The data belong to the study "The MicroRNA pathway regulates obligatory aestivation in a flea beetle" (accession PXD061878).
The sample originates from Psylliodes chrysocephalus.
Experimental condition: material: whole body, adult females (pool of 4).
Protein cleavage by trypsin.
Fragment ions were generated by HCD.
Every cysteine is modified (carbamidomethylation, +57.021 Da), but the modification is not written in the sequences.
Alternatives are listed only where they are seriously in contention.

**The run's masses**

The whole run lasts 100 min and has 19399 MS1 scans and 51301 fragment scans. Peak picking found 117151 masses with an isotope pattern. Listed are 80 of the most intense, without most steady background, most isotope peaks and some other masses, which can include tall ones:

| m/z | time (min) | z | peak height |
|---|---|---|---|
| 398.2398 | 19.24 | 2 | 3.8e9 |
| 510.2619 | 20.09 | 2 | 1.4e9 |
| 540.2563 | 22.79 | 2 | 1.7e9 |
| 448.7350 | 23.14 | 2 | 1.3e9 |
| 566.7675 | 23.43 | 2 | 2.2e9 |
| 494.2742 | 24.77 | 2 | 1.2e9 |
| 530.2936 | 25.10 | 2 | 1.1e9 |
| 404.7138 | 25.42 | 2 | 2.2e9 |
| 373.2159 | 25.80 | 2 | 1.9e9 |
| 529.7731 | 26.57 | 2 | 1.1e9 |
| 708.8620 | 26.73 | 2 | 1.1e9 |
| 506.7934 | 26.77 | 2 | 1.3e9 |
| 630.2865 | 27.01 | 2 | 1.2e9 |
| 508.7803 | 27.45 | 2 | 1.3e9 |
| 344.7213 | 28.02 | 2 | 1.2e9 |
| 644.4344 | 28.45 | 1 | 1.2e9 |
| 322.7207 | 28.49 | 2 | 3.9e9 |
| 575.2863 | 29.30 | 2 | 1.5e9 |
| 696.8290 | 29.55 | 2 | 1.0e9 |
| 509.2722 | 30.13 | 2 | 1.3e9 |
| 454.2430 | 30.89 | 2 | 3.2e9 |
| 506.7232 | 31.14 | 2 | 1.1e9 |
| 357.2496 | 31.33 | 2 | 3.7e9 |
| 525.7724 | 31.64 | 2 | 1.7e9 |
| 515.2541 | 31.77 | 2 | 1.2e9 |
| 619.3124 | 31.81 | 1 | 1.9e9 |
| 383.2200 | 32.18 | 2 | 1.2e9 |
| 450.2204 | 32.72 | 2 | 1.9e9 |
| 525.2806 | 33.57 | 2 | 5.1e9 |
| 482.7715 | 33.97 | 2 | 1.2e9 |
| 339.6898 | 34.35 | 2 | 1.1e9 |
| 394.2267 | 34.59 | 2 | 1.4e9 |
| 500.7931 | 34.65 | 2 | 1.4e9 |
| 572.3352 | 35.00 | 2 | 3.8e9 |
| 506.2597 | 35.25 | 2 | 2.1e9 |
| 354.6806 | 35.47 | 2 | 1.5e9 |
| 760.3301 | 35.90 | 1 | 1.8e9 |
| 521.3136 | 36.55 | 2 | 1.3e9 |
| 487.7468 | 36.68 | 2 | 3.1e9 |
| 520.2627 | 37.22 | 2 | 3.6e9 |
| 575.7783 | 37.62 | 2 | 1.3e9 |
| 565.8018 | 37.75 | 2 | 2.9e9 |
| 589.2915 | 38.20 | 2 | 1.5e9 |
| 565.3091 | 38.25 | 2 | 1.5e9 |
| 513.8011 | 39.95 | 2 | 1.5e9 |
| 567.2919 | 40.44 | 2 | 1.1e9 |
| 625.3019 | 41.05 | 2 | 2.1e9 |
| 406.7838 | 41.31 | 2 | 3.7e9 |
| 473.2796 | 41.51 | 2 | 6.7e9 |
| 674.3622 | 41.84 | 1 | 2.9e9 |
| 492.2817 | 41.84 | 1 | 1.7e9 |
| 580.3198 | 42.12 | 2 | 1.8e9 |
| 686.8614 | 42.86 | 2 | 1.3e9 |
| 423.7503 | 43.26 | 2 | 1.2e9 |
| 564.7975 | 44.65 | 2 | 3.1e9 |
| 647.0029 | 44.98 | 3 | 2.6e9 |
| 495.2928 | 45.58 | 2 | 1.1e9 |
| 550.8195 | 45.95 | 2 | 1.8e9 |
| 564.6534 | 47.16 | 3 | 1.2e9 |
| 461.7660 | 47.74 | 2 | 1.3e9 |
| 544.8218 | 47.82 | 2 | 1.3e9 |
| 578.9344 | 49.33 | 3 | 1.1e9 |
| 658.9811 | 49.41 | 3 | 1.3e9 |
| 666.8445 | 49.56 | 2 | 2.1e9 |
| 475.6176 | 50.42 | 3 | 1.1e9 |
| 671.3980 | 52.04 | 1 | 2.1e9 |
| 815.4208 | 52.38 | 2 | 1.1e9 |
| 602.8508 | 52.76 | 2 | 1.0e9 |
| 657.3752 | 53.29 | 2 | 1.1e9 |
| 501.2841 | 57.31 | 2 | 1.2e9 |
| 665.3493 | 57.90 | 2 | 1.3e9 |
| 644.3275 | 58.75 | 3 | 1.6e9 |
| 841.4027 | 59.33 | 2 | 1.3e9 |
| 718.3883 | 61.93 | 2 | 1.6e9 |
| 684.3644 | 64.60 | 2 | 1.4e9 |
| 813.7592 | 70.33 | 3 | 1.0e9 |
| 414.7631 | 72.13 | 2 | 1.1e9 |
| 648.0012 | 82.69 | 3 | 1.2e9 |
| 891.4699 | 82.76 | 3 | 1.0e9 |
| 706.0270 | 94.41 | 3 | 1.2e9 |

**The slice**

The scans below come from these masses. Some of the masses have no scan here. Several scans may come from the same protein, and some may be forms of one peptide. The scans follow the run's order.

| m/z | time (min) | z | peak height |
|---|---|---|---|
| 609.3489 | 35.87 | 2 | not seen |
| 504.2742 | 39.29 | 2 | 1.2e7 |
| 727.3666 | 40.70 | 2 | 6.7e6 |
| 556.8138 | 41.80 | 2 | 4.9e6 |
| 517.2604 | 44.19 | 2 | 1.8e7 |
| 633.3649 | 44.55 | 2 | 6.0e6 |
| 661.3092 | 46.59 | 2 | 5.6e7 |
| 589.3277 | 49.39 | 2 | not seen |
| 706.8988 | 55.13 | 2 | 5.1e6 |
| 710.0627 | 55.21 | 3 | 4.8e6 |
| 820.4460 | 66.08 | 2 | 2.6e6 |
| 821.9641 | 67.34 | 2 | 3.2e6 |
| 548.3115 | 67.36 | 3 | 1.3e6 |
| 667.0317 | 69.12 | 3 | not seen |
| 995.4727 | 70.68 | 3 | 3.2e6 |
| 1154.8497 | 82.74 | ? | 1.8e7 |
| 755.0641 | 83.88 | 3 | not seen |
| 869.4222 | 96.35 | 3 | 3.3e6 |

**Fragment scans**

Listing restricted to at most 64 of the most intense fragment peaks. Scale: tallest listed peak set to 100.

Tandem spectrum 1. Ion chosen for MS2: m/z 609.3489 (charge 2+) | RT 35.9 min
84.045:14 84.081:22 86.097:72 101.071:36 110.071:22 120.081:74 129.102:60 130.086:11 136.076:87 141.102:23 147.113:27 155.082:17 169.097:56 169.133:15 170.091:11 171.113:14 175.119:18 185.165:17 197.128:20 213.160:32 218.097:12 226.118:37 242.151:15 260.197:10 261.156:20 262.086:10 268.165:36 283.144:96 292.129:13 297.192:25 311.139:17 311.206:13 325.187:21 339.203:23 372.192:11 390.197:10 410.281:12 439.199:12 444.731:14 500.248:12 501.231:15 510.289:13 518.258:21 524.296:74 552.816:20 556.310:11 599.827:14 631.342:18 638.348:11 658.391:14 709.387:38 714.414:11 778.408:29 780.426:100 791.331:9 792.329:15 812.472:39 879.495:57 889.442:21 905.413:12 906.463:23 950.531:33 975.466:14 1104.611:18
Proposed sequence: IGPAVAAQSYLK
ID confidence: 99%
Source protein: Methylcrotonoyl-CoA carboxylase subunit alpha, mitochondrial (PSYICH_LOCUS3773, A0A9P0G5B5)
Fragment assignments: {"immonium Q-NH3": 84.05, "immonium K-NH3": 84.08, "immonium L/I": 86.10, "immonium Q": 101.07, "y1-H2O": 129.10, "y1-NH3": 130.09, "immonium Y": 136.08, "y1": 147.11, "b2": 171.11, "int GPA": 226.12, "int AVA": 242.15, "y2": 260.20, "b3": 268.17, "a4": 311.21, "int GPAV": 325.19, "b4": 339.20, "y4": 510.29, "y10²⁺": 524.30, "y5": 638.35, "y6": 709.39, "b9-NH3": 778.41, "y7": 780.43, "y8": 879.50, "y9": 950.53, "y11": 1104.61}

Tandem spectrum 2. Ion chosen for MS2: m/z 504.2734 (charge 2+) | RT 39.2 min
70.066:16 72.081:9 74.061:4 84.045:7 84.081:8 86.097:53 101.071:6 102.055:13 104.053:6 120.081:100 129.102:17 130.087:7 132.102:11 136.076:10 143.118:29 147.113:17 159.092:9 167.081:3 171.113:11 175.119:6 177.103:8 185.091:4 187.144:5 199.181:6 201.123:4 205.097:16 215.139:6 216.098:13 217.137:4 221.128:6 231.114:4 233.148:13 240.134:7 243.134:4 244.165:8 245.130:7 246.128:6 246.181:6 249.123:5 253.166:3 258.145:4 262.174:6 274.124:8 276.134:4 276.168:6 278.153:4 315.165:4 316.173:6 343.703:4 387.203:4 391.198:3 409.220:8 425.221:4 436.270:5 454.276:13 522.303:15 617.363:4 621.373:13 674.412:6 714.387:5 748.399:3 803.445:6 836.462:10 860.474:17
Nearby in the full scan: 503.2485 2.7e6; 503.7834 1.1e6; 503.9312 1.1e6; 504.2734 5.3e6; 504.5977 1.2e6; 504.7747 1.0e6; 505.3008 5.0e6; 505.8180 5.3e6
Proposed sequence: FGESDLLVK
ID confidence: 99%
Source protein: Methylcrotonoyl-CoA carboxylase subunit alpha, mitochondrial (PSYICH_LOCUS3773, A0A9P0G5B5)
Fragment assignments: {"immonium V": 72.08, "immonium E-H2O": 84.05, "immonium K-NH3": 84.08, "immonium L/I": 86.10, "immonium E": 102.06, "immonium F": 120.08, "y1-H2O": 129.10, "y1-NH3": 130.09, "y1": 147.11, "a2": 177.10, "b2": 205.10, "y2": 246.18, "y6": 674.41, "y7": 803.45, "y8": 860.47}
Probably mixed in: GISQVIFSR [z=2] - b2 171.11, y1 175.12, b3 258.15, y3 409.22, y4 522.30, y5 621.37, y7 836.46

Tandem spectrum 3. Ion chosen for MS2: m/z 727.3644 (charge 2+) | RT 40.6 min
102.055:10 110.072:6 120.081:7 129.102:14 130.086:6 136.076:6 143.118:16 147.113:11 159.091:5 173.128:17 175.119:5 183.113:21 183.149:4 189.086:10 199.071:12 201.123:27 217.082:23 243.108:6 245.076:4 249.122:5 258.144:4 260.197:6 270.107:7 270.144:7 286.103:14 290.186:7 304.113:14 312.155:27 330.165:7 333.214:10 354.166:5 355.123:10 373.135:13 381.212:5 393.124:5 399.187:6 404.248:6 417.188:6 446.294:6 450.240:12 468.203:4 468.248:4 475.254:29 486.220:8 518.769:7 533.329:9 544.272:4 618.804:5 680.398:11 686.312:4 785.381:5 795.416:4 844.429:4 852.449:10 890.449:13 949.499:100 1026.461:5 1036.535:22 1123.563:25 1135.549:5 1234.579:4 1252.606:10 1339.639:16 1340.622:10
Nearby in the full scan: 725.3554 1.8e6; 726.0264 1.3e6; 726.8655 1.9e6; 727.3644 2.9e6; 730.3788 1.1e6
Proposed sequence: TGGLFNIDWDSVK with an M+2 precursor
ID confidence: 65%
Close rivals: TYWLANMVRDGK [10%]
Source protein: Uncharacterized protein (PSYICH_LOCUS4283, A0A9P0G5U4), if the peptide is right
Fragment assignments for the leading candidate: {"immonium F": 120.08, "y1-H2O": 129.10, "y1-NH3": 130.09, "y1": 147.11, "immonium W": 159.09, "y3": 333.21, "y10²⁺": 618.80, "y7-H2O": 844.43, "y9": 1123.56}

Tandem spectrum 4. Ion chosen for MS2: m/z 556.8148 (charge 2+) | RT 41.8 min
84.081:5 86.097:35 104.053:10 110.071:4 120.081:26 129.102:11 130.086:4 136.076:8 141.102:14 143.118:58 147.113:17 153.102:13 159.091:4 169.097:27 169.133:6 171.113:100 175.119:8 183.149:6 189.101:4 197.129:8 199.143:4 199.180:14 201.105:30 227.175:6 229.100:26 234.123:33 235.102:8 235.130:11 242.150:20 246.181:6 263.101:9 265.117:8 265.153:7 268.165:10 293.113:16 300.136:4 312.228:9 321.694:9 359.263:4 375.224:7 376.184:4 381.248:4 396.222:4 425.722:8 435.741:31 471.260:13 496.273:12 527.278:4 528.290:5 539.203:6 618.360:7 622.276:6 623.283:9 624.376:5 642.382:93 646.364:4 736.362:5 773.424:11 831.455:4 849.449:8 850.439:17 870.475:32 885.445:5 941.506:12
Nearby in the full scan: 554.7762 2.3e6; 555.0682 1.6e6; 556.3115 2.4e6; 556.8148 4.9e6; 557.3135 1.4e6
Proposed sequence: AVAPMPGILDK with an M+1 precursor
ID confidence: 99%
Source protein: Methylcrotonoyl-CoA carboxylase subunit alpha, mitochondrial (PSYICH_LOCUS3773, A0A9P0G5B5)
Fragment assignments: {"immonium K-NH3": 84.08, "immonium L/I": 86.10, "immonium M": 104.05, "y1-H2O": 129.10, "y1-NH3": 130.09, "int AP-CO": 141.10, "a2": 143.12, "y1": 147.11, "b2-H2O": 153.10, "int AP": 169.10, "b2": 171.11, "int IL-CO": 199.18, "int PM-CO": 201.11, "int IL": 227.18, "int PM": 229.10, "b3": 242.15, "int VAP": 268.17, "int APM": 300.14, "y6²⁺": 321.69, "y3": 375.22, "int PGIL": 381.25, "y8²⁺": 435.74, "y9²⁺": 471.26, "int PGILD": 496.27, "y6-H2O": 624.38, "y6": 642.38, "y7": 773.42, "y8": 870.48, "y9": 941.51}

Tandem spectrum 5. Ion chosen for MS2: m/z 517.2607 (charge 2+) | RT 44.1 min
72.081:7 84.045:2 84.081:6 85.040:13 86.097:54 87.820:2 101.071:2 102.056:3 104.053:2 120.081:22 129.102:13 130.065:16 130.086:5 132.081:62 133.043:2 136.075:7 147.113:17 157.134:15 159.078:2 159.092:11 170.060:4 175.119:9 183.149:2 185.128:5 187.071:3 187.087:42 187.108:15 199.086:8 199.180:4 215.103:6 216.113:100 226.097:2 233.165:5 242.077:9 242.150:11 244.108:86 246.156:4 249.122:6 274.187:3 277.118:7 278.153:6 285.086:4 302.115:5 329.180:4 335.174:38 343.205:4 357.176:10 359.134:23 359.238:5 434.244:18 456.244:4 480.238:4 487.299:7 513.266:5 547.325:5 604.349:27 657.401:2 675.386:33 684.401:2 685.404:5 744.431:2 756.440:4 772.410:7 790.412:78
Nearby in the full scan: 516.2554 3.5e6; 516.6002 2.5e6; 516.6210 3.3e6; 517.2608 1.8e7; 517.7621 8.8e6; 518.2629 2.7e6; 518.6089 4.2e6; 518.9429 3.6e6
Proposed sequence: GWDAGLVGMK
ID confidence: 99%
Source protein: FK506-binding protein (PSYICH_LOCUS13766, A0A9P0DB17)
Fragment assignments: {"immonium V": 72.08, "immonium K-NH3": 84.08, "immonium L/I": 86.10, "immonium M": 104.05, "y1-H2O": 129.10, "y1-NH3": 130.09, "y1": 147.11, "int DA-CO": 159.08, "immonium W": 159.09, "int DA": 187.07, "a2": 216.11, "b2-H2O": 226.10, "int AGL": 242.15, "b2": 244.11, "y2": 278.15, "int WD": 302.12, "y3": 335.17, "int DAGL": 357.18, "b3": 359.13, "y4": 434.24, "y9-NH3²⁺": 480.24, "y5": 547.33, "y6": 604.35, "y7": 675.39, "y8": 790.41}

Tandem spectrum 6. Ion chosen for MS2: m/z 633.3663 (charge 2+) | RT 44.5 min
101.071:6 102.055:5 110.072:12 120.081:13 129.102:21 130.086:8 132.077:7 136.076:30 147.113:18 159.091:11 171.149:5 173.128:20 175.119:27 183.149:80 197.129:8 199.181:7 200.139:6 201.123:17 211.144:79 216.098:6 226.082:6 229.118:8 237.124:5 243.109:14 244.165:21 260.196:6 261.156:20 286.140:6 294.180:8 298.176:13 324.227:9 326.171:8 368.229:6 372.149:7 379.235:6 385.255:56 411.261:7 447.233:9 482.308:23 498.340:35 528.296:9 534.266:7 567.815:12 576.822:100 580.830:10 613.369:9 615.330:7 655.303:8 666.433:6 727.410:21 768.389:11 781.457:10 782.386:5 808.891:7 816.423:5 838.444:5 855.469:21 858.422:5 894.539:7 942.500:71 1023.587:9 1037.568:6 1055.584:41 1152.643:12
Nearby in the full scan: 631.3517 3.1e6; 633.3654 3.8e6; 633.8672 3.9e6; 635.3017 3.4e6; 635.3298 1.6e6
Proposed sequence: LPLSQNDIPLR
ID confidence: 99%
Source protein: Methylcrotonoyl-CoA carboxylase subunit alpha, mitochondrial (PSYICH_LOCUS3773, A0A9P0G5B5)
Fragment assignments: {"immonium Q": 101.07, "int LS-CO": 173.13, "y1": 175.12, "a2": 183.15, "int LS": 201.12, "b2": 211.14, "int SQ": 216.10, "int DI": 229.12, "int QN": 243.11, "int PLS": 298.18, "b3": 324.23, "int DIP": 326.17, "y3-NH3": 368.23, "y3": 385.26, "b4": 411.26, "y4": 498.34, "y9²⁺": 528.30, "y10-H2O²⁺": 567.82, "y10²⁺": 576.82, "y5": 613.37, "int PLSQND": 655.30, "y6": 727.41, "b7": 768.39, "y7-NH3": 838.44, "y7": 855.47, "y8": 942.50, "y9-H2O": 1037.57, "y9": 1055.58, "y10": 1152.64}

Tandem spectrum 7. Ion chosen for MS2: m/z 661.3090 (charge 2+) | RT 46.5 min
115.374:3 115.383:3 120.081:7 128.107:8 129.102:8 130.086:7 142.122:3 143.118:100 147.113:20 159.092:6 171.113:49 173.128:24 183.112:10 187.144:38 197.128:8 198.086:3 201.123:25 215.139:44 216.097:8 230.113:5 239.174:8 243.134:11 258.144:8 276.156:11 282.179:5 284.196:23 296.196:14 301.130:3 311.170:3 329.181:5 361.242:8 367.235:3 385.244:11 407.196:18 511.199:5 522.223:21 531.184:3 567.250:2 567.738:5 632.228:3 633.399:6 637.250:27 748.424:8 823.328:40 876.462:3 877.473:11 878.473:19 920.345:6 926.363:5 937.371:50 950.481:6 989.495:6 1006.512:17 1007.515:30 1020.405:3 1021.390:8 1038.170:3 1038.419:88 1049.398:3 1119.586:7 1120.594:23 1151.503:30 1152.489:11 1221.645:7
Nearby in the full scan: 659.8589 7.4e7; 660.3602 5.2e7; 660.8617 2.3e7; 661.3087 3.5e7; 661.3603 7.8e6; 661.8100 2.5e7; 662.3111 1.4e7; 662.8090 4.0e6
Proposed sequence: none found

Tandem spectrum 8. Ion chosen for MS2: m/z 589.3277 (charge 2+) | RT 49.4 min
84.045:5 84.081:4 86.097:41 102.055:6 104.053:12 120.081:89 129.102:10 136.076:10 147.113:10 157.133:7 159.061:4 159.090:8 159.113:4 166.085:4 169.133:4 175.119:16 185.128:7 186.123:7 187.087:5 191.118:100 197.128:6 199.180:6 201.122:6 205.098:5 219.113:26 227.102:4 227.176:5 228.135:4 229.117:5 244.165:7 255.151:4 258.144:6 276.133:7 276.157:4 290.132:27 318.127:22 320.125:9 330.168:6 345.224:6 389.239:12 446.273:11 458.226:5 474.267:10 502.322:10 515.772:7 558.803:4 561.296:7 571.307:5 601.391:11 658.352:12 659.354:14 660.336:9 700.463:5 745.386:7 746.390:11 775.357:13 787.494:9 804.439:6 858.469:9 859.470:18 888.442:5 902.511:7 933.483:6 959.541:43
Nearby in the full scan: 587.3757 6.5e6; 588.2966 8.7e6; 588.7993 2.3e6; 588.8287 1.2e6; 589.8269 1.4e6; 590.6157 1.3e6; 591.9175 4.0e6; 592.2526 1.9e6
Proposed sequence: AFGDSVVLLEK
ID confidence: 99%
Source protein: Methylcrotonoyl-CoA carboxylase subunit alpha, mitochondrial (PSYICH_LOCUS3773, A0A9P0G5B5)
Fragment assignments: {"immonium E-H2O": 84.05, "immonium K-NH3": 84.08, "immonium L/I": 86.10, "immonium E": 102.06, "immonium F": 120.08, "y1-H2O": 129.10, "y1": 147.11, "a2": 191.12, "int LL-CO": 199.18, "int FG": 205.10, "b2": 219.11, "int LL": 227.18, "y2-H2O": 258.14, "b3": 276.13, "y2": 276.16, "int FGD": 320.13, "y3": 389.24, "y4": 502.32, "y5": 601.39, "y6": 700.46, "y7": 787.49, "b9": 902.51, "y9": 959.54}

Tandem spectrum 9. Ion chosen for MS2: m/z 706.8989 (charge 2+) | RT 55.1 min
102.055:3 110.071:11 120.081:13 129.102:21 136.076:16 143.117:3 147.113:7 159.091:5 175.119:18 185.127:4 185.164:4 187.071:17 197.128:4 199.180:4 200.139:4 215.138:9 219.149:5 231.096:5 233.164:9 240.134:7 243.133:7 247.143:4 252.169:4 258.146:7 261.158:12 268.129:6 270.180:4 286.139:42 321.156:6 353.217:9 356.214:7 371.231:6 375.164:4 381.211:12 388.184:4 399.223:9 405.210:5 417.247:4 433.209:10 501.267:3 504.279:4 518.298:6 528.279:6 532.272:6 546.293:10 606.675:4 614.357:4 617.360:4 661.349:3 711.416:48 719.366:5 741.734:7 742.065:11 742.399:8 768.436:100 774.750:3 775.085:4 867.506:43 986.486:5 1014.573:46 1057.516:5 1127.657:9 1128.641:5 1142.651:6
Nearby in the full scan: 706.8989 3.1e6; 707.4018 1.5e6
Proposed sequence: EGVIFVGPPASAIR
ID confidence: 99%
Source protein: Methylcrotonoyl-CoA carboxylase subunit alpha, mitochondrial (PSYICH_LOCUS3773, A0A9P0G5B5)
Fragment assignments: {"a1": 102.06, "immonium F": 120.08, "y1": 175.12, "int AI": 185.13, "b2": 187.07, "int FV-CO": 219.15, "int IF-CO": 233.16, "int FV": 247.14, "a3": 258.15, "int IF": 261.16, "b3-H2O": 268.13, "int GVI": 270.18, "b3": 286.14, "y7²⁺": 356.21, "a4": 371.23, "b4-H2O": 381.21, "b4": 399.22, "int GVIF": 417.25, "a5": 518.30, "b5-H2O": 528.28, "b5": 546.29, "y6": 614.36, "y7": 711.42, "y8": 768.44, "y9": 867.51, "y10": 1014.57, "y11": 1127.66}

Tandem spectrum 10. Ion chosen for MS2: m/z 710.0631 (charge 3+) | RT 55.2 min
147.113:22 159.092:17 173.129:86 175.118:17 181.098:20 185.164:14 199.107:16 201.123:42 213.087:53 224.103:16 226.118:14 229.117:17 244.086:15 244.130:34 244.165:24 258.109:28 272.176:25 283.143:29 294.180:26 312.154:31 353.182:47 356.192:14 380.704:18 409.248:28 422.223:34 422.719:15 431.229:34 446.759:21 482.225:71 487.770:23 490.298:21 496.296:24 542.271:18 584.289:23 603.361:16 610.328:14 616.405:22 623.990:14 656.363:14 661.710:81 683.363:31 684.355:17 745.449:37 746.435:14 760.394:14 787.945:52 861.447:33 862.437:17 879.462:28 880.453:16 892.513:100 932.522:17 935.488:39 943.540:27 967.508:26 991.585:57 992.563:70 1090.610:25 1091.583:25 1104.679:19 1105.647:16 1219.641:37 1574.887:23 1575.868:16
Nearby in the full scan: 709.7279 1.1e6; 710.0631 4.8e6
Proposed sequence: GSPPTIPANSTLVFEVELKK with an M+1 precursor
ID confidence: 90%
Source protein: FK506-binding protein (PSYICH_LOCUS13766, A0A9P0DB17)
Fragment assignments: {"y1": 147.11, "b3-H2O": 224.10, "int PAN": 283.14, "int PPTI": 409.25, "y7²⁺": 446.76, "y8²⁺": 496.30, "y10²⁺": 603.36, "y5": 616.41, "y18³⁺": 661.71, "y6": 745.45, "y14²⁺": 787.95, "y7": 892.51, "y17²⁺": 943.54, "y8": 991.59, "y9": 1104.68, "y14": 1574.89}

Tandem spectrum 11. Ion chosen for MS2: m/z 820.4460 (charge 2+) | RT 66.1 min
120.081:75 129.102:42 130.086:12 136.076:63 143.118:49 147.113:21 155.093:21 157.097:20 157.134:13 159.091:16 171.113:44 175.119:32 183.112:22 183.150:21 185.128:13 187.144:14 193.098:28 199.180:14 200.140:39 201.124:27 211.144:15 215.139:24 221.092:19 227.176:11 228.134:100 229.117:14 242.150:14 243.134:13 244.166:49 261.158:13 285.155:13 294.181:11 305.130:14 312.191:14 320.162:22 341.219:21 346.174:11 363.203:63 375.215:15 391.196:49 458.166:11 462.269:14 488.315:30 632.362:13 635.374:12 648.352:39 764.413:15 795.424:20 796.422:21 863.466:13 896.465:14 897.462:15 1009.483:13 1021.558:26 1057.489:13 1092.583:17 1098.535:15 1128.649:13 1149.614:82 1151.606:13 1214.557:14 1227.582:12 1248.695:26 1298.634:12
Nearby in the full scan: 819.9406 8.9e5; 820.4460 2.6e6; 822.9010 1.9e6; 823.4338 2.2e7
Proposed sequence: AVGYVGAGTVEFILDK with an M+1 precursor
ID confidence: 99%
Source protein: Methylcrotonoyl-CoA carboxylase subunit alpha, mitochondrial (PSYICH_LOCUS3773, A0A9P0G5B5)
Fragment assignments: {"immonium F": 120.08, "y1-H2O": 129.10, "y1-NH3": 130.09, "immonium Y": 136.08, "a2": 143.12, "y1": 147.11, "int VG": 157.10, "b2": 171.11, "int TV-H2O": 183.11, "int GY-CO": 193.10, "int IL-CO": 199.18, "a3": 200.14, "int TV": 201.12, "int GY": 221.09, "int IL": 227.18, "b3": 228.13, "int VE": 229.12, "int FI": 261.16, "int VGAG": 285.16, "int VGY": 320.16, "a4": 363.20, "b4": 391.20, "y4": 488.32, "y5": 635.37, "y6": 764.41, "y9": 1021.56, "y10": 1092.58, "y11": 1149.61, "y12": 1248.70}

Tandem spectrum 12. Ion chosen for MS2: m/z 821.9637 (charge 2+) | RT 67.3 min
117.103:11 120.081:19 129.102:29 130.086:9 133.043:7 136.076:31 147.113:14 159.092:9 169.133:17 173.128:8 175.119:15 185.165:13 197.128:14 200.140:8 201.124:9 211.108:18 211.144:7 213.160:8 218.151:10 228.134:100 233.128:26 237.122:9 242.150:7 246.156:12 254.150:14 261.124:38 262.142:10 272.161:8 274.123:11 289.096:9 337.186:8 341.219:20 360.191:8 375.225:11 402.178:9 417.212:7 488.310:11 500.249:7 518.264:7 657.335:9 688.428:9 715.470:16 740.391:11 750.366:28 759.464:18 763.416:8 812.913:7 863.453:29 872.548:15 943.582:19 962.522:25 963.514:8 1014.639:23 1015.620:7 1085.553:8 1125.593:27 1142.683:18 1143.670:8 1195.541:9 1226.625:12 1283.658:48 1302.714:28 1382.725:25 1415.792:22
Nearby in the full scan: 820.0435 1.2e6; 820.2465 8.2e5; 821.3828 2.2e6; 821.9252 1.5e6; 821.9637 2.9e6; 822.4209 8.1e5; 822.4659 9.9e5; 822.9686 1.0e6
Proposed sequence: VQICQAALATVLLDK
ID confidence: 99%
Source protein: Methylcrotonoyl-CoA carboxylase subunit alpha, mitochondrial (PSYICH_LOCUS3773, A0A9P0G5B5)
Fragment assignments: {"y1-H2O": 129.10, "y1-NH3": 130.09, "immonium C(cam)": 133.04, "y1": 147.11, "a2": 200.14, "b2-NH3": 211.11, "b2": 228.13, "int ATV-H2O": 254.15, "y2": 262.14, "int ATV": 272.16, "b3": 341.22, "y3": 375.23, "y4": 488.31, "y6": 688.43, "y7": 759.46, "y14-H2O²⁺": 763.42, "y8": 872.55, "y9": 943.58, "y11": 1142.68, "y12": 1302.71, "y13": 1415.79}

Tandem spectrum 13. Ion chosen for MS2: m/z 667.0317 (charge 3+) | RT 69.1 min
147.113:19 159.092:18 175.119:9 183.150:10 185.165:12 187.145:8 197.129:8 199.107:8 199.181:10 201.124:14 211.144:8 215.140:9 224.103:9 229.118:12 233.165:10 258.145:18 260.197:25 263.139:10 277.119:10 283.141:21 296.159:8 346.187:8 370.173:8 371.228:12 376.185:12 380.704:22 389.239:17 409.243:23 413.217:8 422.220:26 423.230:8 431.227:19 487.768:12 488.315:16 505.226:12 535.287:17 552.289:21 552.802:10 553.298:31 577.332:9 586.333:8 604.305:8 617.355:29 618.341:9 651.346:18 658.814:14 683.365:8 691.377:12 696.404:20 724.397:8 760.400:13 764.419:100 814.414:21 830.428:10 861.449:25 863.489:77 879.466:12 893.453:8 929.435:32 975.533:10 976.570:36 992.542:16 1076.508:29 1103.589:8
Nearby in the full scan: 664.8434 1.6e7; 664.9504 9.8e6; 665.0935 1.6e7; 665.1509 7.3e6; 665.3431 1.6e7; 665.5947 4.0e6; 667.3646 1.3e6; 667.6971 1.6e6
Proposed sequence: GSPPTIPANSTLVFEVELK
ID confidence: 99%
Source protein: FK506-binding protein (PSYICH_LOCUS13766, A0A9P0DB17)
Fragment assignments: {"y1": 147.11, "b3-H2O": 224.10, "y2": 260.20, "int PAN": 283.14, "int PPT": 296.16, "int PANS": 370.17, "y3-H2O": 371.23, "int VFE": 376.19, "y3": 389.24, "int PPTI": 409.24, "int FEVE": 505.23, "b6-H2O": 535.29, "b6": 553.30, "int PPTIPA": 577.33, "y5": 617.36, "y6": 764.42, "y7": 863.49, "y8": 976.57}
Probably mixed in: SGLFDYVEFTR [z=2] - y1 175.12, b3 258.15, y5 651.35, y6 814.41, y7 929.44, y8 1076.51

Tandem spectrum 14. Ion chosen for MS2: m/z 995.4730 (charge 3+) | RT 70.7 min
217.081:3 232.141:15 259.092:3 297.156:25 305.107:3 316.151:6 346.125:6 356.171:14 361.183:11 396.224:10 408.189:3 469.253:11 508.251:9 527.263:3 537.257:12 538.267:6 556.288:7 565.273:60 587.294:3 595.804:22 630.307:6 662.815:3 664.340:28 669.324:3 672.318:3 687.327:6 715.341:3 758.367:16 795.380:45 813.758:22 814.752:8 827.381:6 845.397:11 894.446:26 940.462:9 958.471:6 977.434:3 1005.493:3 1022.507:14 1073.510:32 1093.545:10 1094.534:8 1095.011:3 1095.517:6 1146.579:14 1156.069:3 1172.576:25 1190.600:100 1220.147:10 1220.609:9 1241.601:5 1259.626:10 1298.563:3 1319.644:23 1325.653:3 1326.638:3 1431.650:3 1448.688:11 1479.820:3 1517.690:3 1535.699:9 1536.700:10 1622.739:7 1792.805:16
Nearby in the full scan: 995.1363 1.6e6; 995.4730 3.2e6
Proposed sequence: AFHISMASLDVSTSSEEPAQVMVGFEGR with an M+2 precursor
ID confidence: 99%
Source protein: FK506-binding protein (PSYICH_LOCUS13766, A0A9P0DB17)
Fragment assignments: {"int SE": 217.08, "y2": 232.14, "int EE": 259.09, "int PAQ": 297.16, "int SLD": 316.15, "int SEE": 346.13, "b3": 356.17, "y3": 361.18, "int PAQV": 396.22, "b4": 469.25, "y4": 508.25, "int PAQVM": 527.26, "b10²⁺": 537.26, "b5": 556.29, "y5": 565.27, "y11-NH3²⁺": 587.29, "y11²⁺": 595.80, "b12²⁺": 630.31, "y6": 664.34, "b6-H2O": 669.32, "b6": 687.33, "b14-H2O²⁺": 715.34, "b7": 758.37, "y7": 795.38, "b8-H2O": 827.38, "b8": 845.40, "y8": 894.45, "b9-H2O": 940.46, "b9": 958.47, "y9-NH3": 1005.49, "y9": 1022.51, "b10": 1073.51, "y10": 1093.55, "b11": 1172.58, "y11": 1190.60, "b12-H2O": 1241.60, "y12": 1319.64, "y13-NH3": 1431.65, "y13": 1448.69, "y14-H2O": 1517.69, "y14": 1535.70, "y14 13C": 1536.70, "y15": 1622.74, "b17": 1792.81}

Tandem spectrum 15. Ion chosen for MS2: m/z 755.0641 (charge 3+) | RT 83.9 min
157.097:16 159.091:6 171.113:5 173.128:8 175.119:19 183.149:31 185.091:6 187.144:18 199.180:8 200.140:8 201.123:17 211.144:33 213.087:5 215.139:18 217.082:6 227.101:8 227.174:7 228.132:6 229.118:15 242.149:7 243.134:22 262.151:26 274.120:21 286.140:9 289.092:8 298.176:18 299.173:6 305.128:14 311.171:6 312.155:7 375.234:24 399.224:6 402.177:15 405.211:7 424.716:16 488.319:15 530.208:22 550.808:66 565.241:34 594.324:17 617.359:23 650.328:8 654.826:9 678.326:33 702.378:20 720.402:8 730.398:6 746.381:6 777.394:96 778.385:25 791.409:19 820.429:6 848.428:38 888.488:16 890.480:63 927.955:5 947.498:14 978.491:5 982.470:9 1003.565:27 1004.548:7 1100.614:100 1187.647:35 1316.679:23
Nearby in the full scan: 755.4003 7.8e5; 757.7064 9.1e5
Proposed sequence: LCQYILGVESPLICEILSR
ID confidence: 99%
Source protein: Endoplasmic reticulum lectin 1 (PSYICH_LOCUS2075, A0A9P0G8I1)
Fragment assignments: {"int GV": 157.10, "int LG": 171.11, "int LS-CO": 173.13, "y1": 175.12, "int PL-CO": 183.15, "int SP": 185.09, "int IL-CO": 199.18, "int LS": 201.12, "int PL": 211.14, "int EI-CO": 215.14, "int ES": 217.08, "int IL": 227.17, "int VE": 229.12, "int EI": 243.13, "y2": 262.15, "b2": 274.12, "int GVE": 286.14, "int SPL": 298.18, "y3": 375.23, "int LGVE": 399.22, "b3": 402.18, "int QYI": 405.21, "y4": 488.32, "y9²⁺": 550.81, "b4": 565.24, "y10²⁺": 594.32, "y5": 617.36, "y11-NH3²⁺": 650.33, "b5": 678.33, "y6": 777.39, "b6": 791.41, "b7": 848.43, "y7": 890.48, "b8": 947.50, "y8": 1003.57, "y9": 1100.61, "y10": 1187.65, "y11": 1316.68}

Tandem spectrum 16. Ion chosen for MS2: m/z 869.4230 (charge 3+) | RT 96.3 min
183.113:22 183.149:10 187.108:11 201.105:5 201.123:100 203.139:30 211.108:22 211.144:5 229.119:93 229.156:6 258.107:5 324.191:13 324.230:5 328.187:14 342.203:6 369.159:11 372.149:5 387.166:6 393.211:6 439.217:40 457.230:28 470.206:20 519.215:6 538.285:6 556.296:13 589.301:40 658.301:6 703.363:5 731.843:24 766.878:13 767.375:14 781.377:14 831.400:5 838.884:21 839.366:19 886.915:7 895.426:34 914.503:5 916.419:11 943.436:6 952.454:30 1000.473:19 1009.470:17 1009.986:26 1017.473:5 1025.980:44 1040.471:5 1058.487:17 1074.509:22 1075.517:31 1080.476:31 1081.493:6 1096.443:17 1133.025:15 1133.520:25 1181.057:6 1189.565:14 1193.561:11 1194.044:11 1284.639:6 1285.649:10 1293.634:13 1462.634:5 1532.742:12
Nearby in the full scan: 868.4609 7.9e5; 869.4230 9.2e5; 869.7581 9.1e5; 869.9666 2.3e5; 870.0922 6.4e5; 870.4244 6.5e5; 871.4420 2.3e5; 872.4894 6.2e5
Proposed sequence: not identified

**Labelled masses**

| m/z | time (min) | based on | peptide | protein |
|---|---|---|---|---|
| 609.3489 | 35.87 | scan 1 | IGPAVAAQSYLK | Methylcrotonoyl-CoA carboxylase subunit alpha, mitochondrial (A0A9P0G5B5) |
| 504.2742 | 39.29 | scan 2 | FGESDLLVK | Methylcrotonoyl-CoA carboxylase subunit alpha, mitochondrial (A0A9P0G5B5) |
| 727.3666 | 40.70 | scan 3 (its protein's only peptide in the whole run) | TGGLFNIDWDSVK with an M+2 precursor (uncertain) | Uncharacterized protein (A0A9P0G5U4), if the peptide is right (rests on one peptide) |
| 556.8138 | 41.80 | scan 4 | AVAPMPGILDK with an M+1 precursor | Methylcrotonoyl-CoA carboxylase subunit alpha, mitochondrial (A0A9P0G5B5) |
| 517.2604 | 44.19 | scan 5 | GWDAGLVGMK | FK506-binding protein (A0A9P0DB17) |
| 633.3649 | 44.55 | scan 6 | LPLSQNDIPLR | Methylcrotonoyl-CoA carboxylase subunit alpha, mitochondrial (A0A9P0G5B5) |
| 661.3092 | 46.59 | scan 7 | unknown | - |
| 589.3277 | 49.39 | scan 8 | AFGDSVVLLEK | Methylcrotonoyl-CoA carboxylase subunit alpha, mitochondrial (A0A9P0G5B5) |
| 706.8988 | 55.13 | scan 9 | EGVIFVGPPASAIR | Methylcrotonoyl-CoA carboxylase subunit alpha, mitochondrial (A0A9P0G5B5) |
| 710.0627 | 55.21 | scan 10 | GSPPTIPANSTLVFEVELKK with an M+1 precursor | FK506-binding protein (A0A9P0DB17) |
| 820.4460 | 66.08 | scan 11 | AVGYVGAGTVEFILDK with an M+1 precursor | Methylcrotonoyl-CoA carboxylase subunit alpha, mitochondrial (A0A9P0G5B5) |
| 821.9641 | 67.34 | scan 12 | VQICQAALATVLLDK | Methylcrotonoyl-CoA carboxylase subunit alpha, mitochondrial (A0A9P0G5B5) |
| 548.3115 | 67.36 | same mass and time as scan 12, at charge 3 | VQICQAALATVLLDK | Methylcrotonoyl-CoA carboxylase subunit alpha, mitochondrial (A0A9P0G5B5) |
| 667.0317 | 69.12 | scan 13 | GSPPTIPANSTLVFEVELK | FK506-binding protein (A0A9P0DB17) |
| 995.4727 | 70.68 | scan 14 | AFHISMASLDVSTSSEEPAQVMVGFEGR with an M+2 precursor | FK506-binding protein (A0A9P0DB17) |
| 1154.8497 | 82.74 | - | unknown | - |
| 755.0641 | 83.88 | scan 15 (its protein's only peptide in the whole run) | LCQYILGVESPLICEILSR | Endoplasmic reticulum lectin 1 (A0A9P0G8I1) (rests on one peptide) |
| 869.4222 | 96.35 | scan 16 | unknown | - |

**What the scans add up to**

- Scans 1, 2, 4, 6, 8, 9, 11 and 12: 8 peptides of Methylcrotonoyl-CoA carboxylase subunit alpha, mitochondrial (PSYICH_LOCUS3773, A0A9P0G5B5). These scans cover residues 81-92, 128-141, 221-231, 295-310, 352-362, 489-503, 540-548 and 637-647 of its 706 residues.
- Scans 5, 10, 13 and 14: 4 peptides of FK506-binding protein (PSYICH_LOCUS13766, A0A9P0DB17). These scans cover residues 20-47, 341-350 and 369-388 of its 390 residues.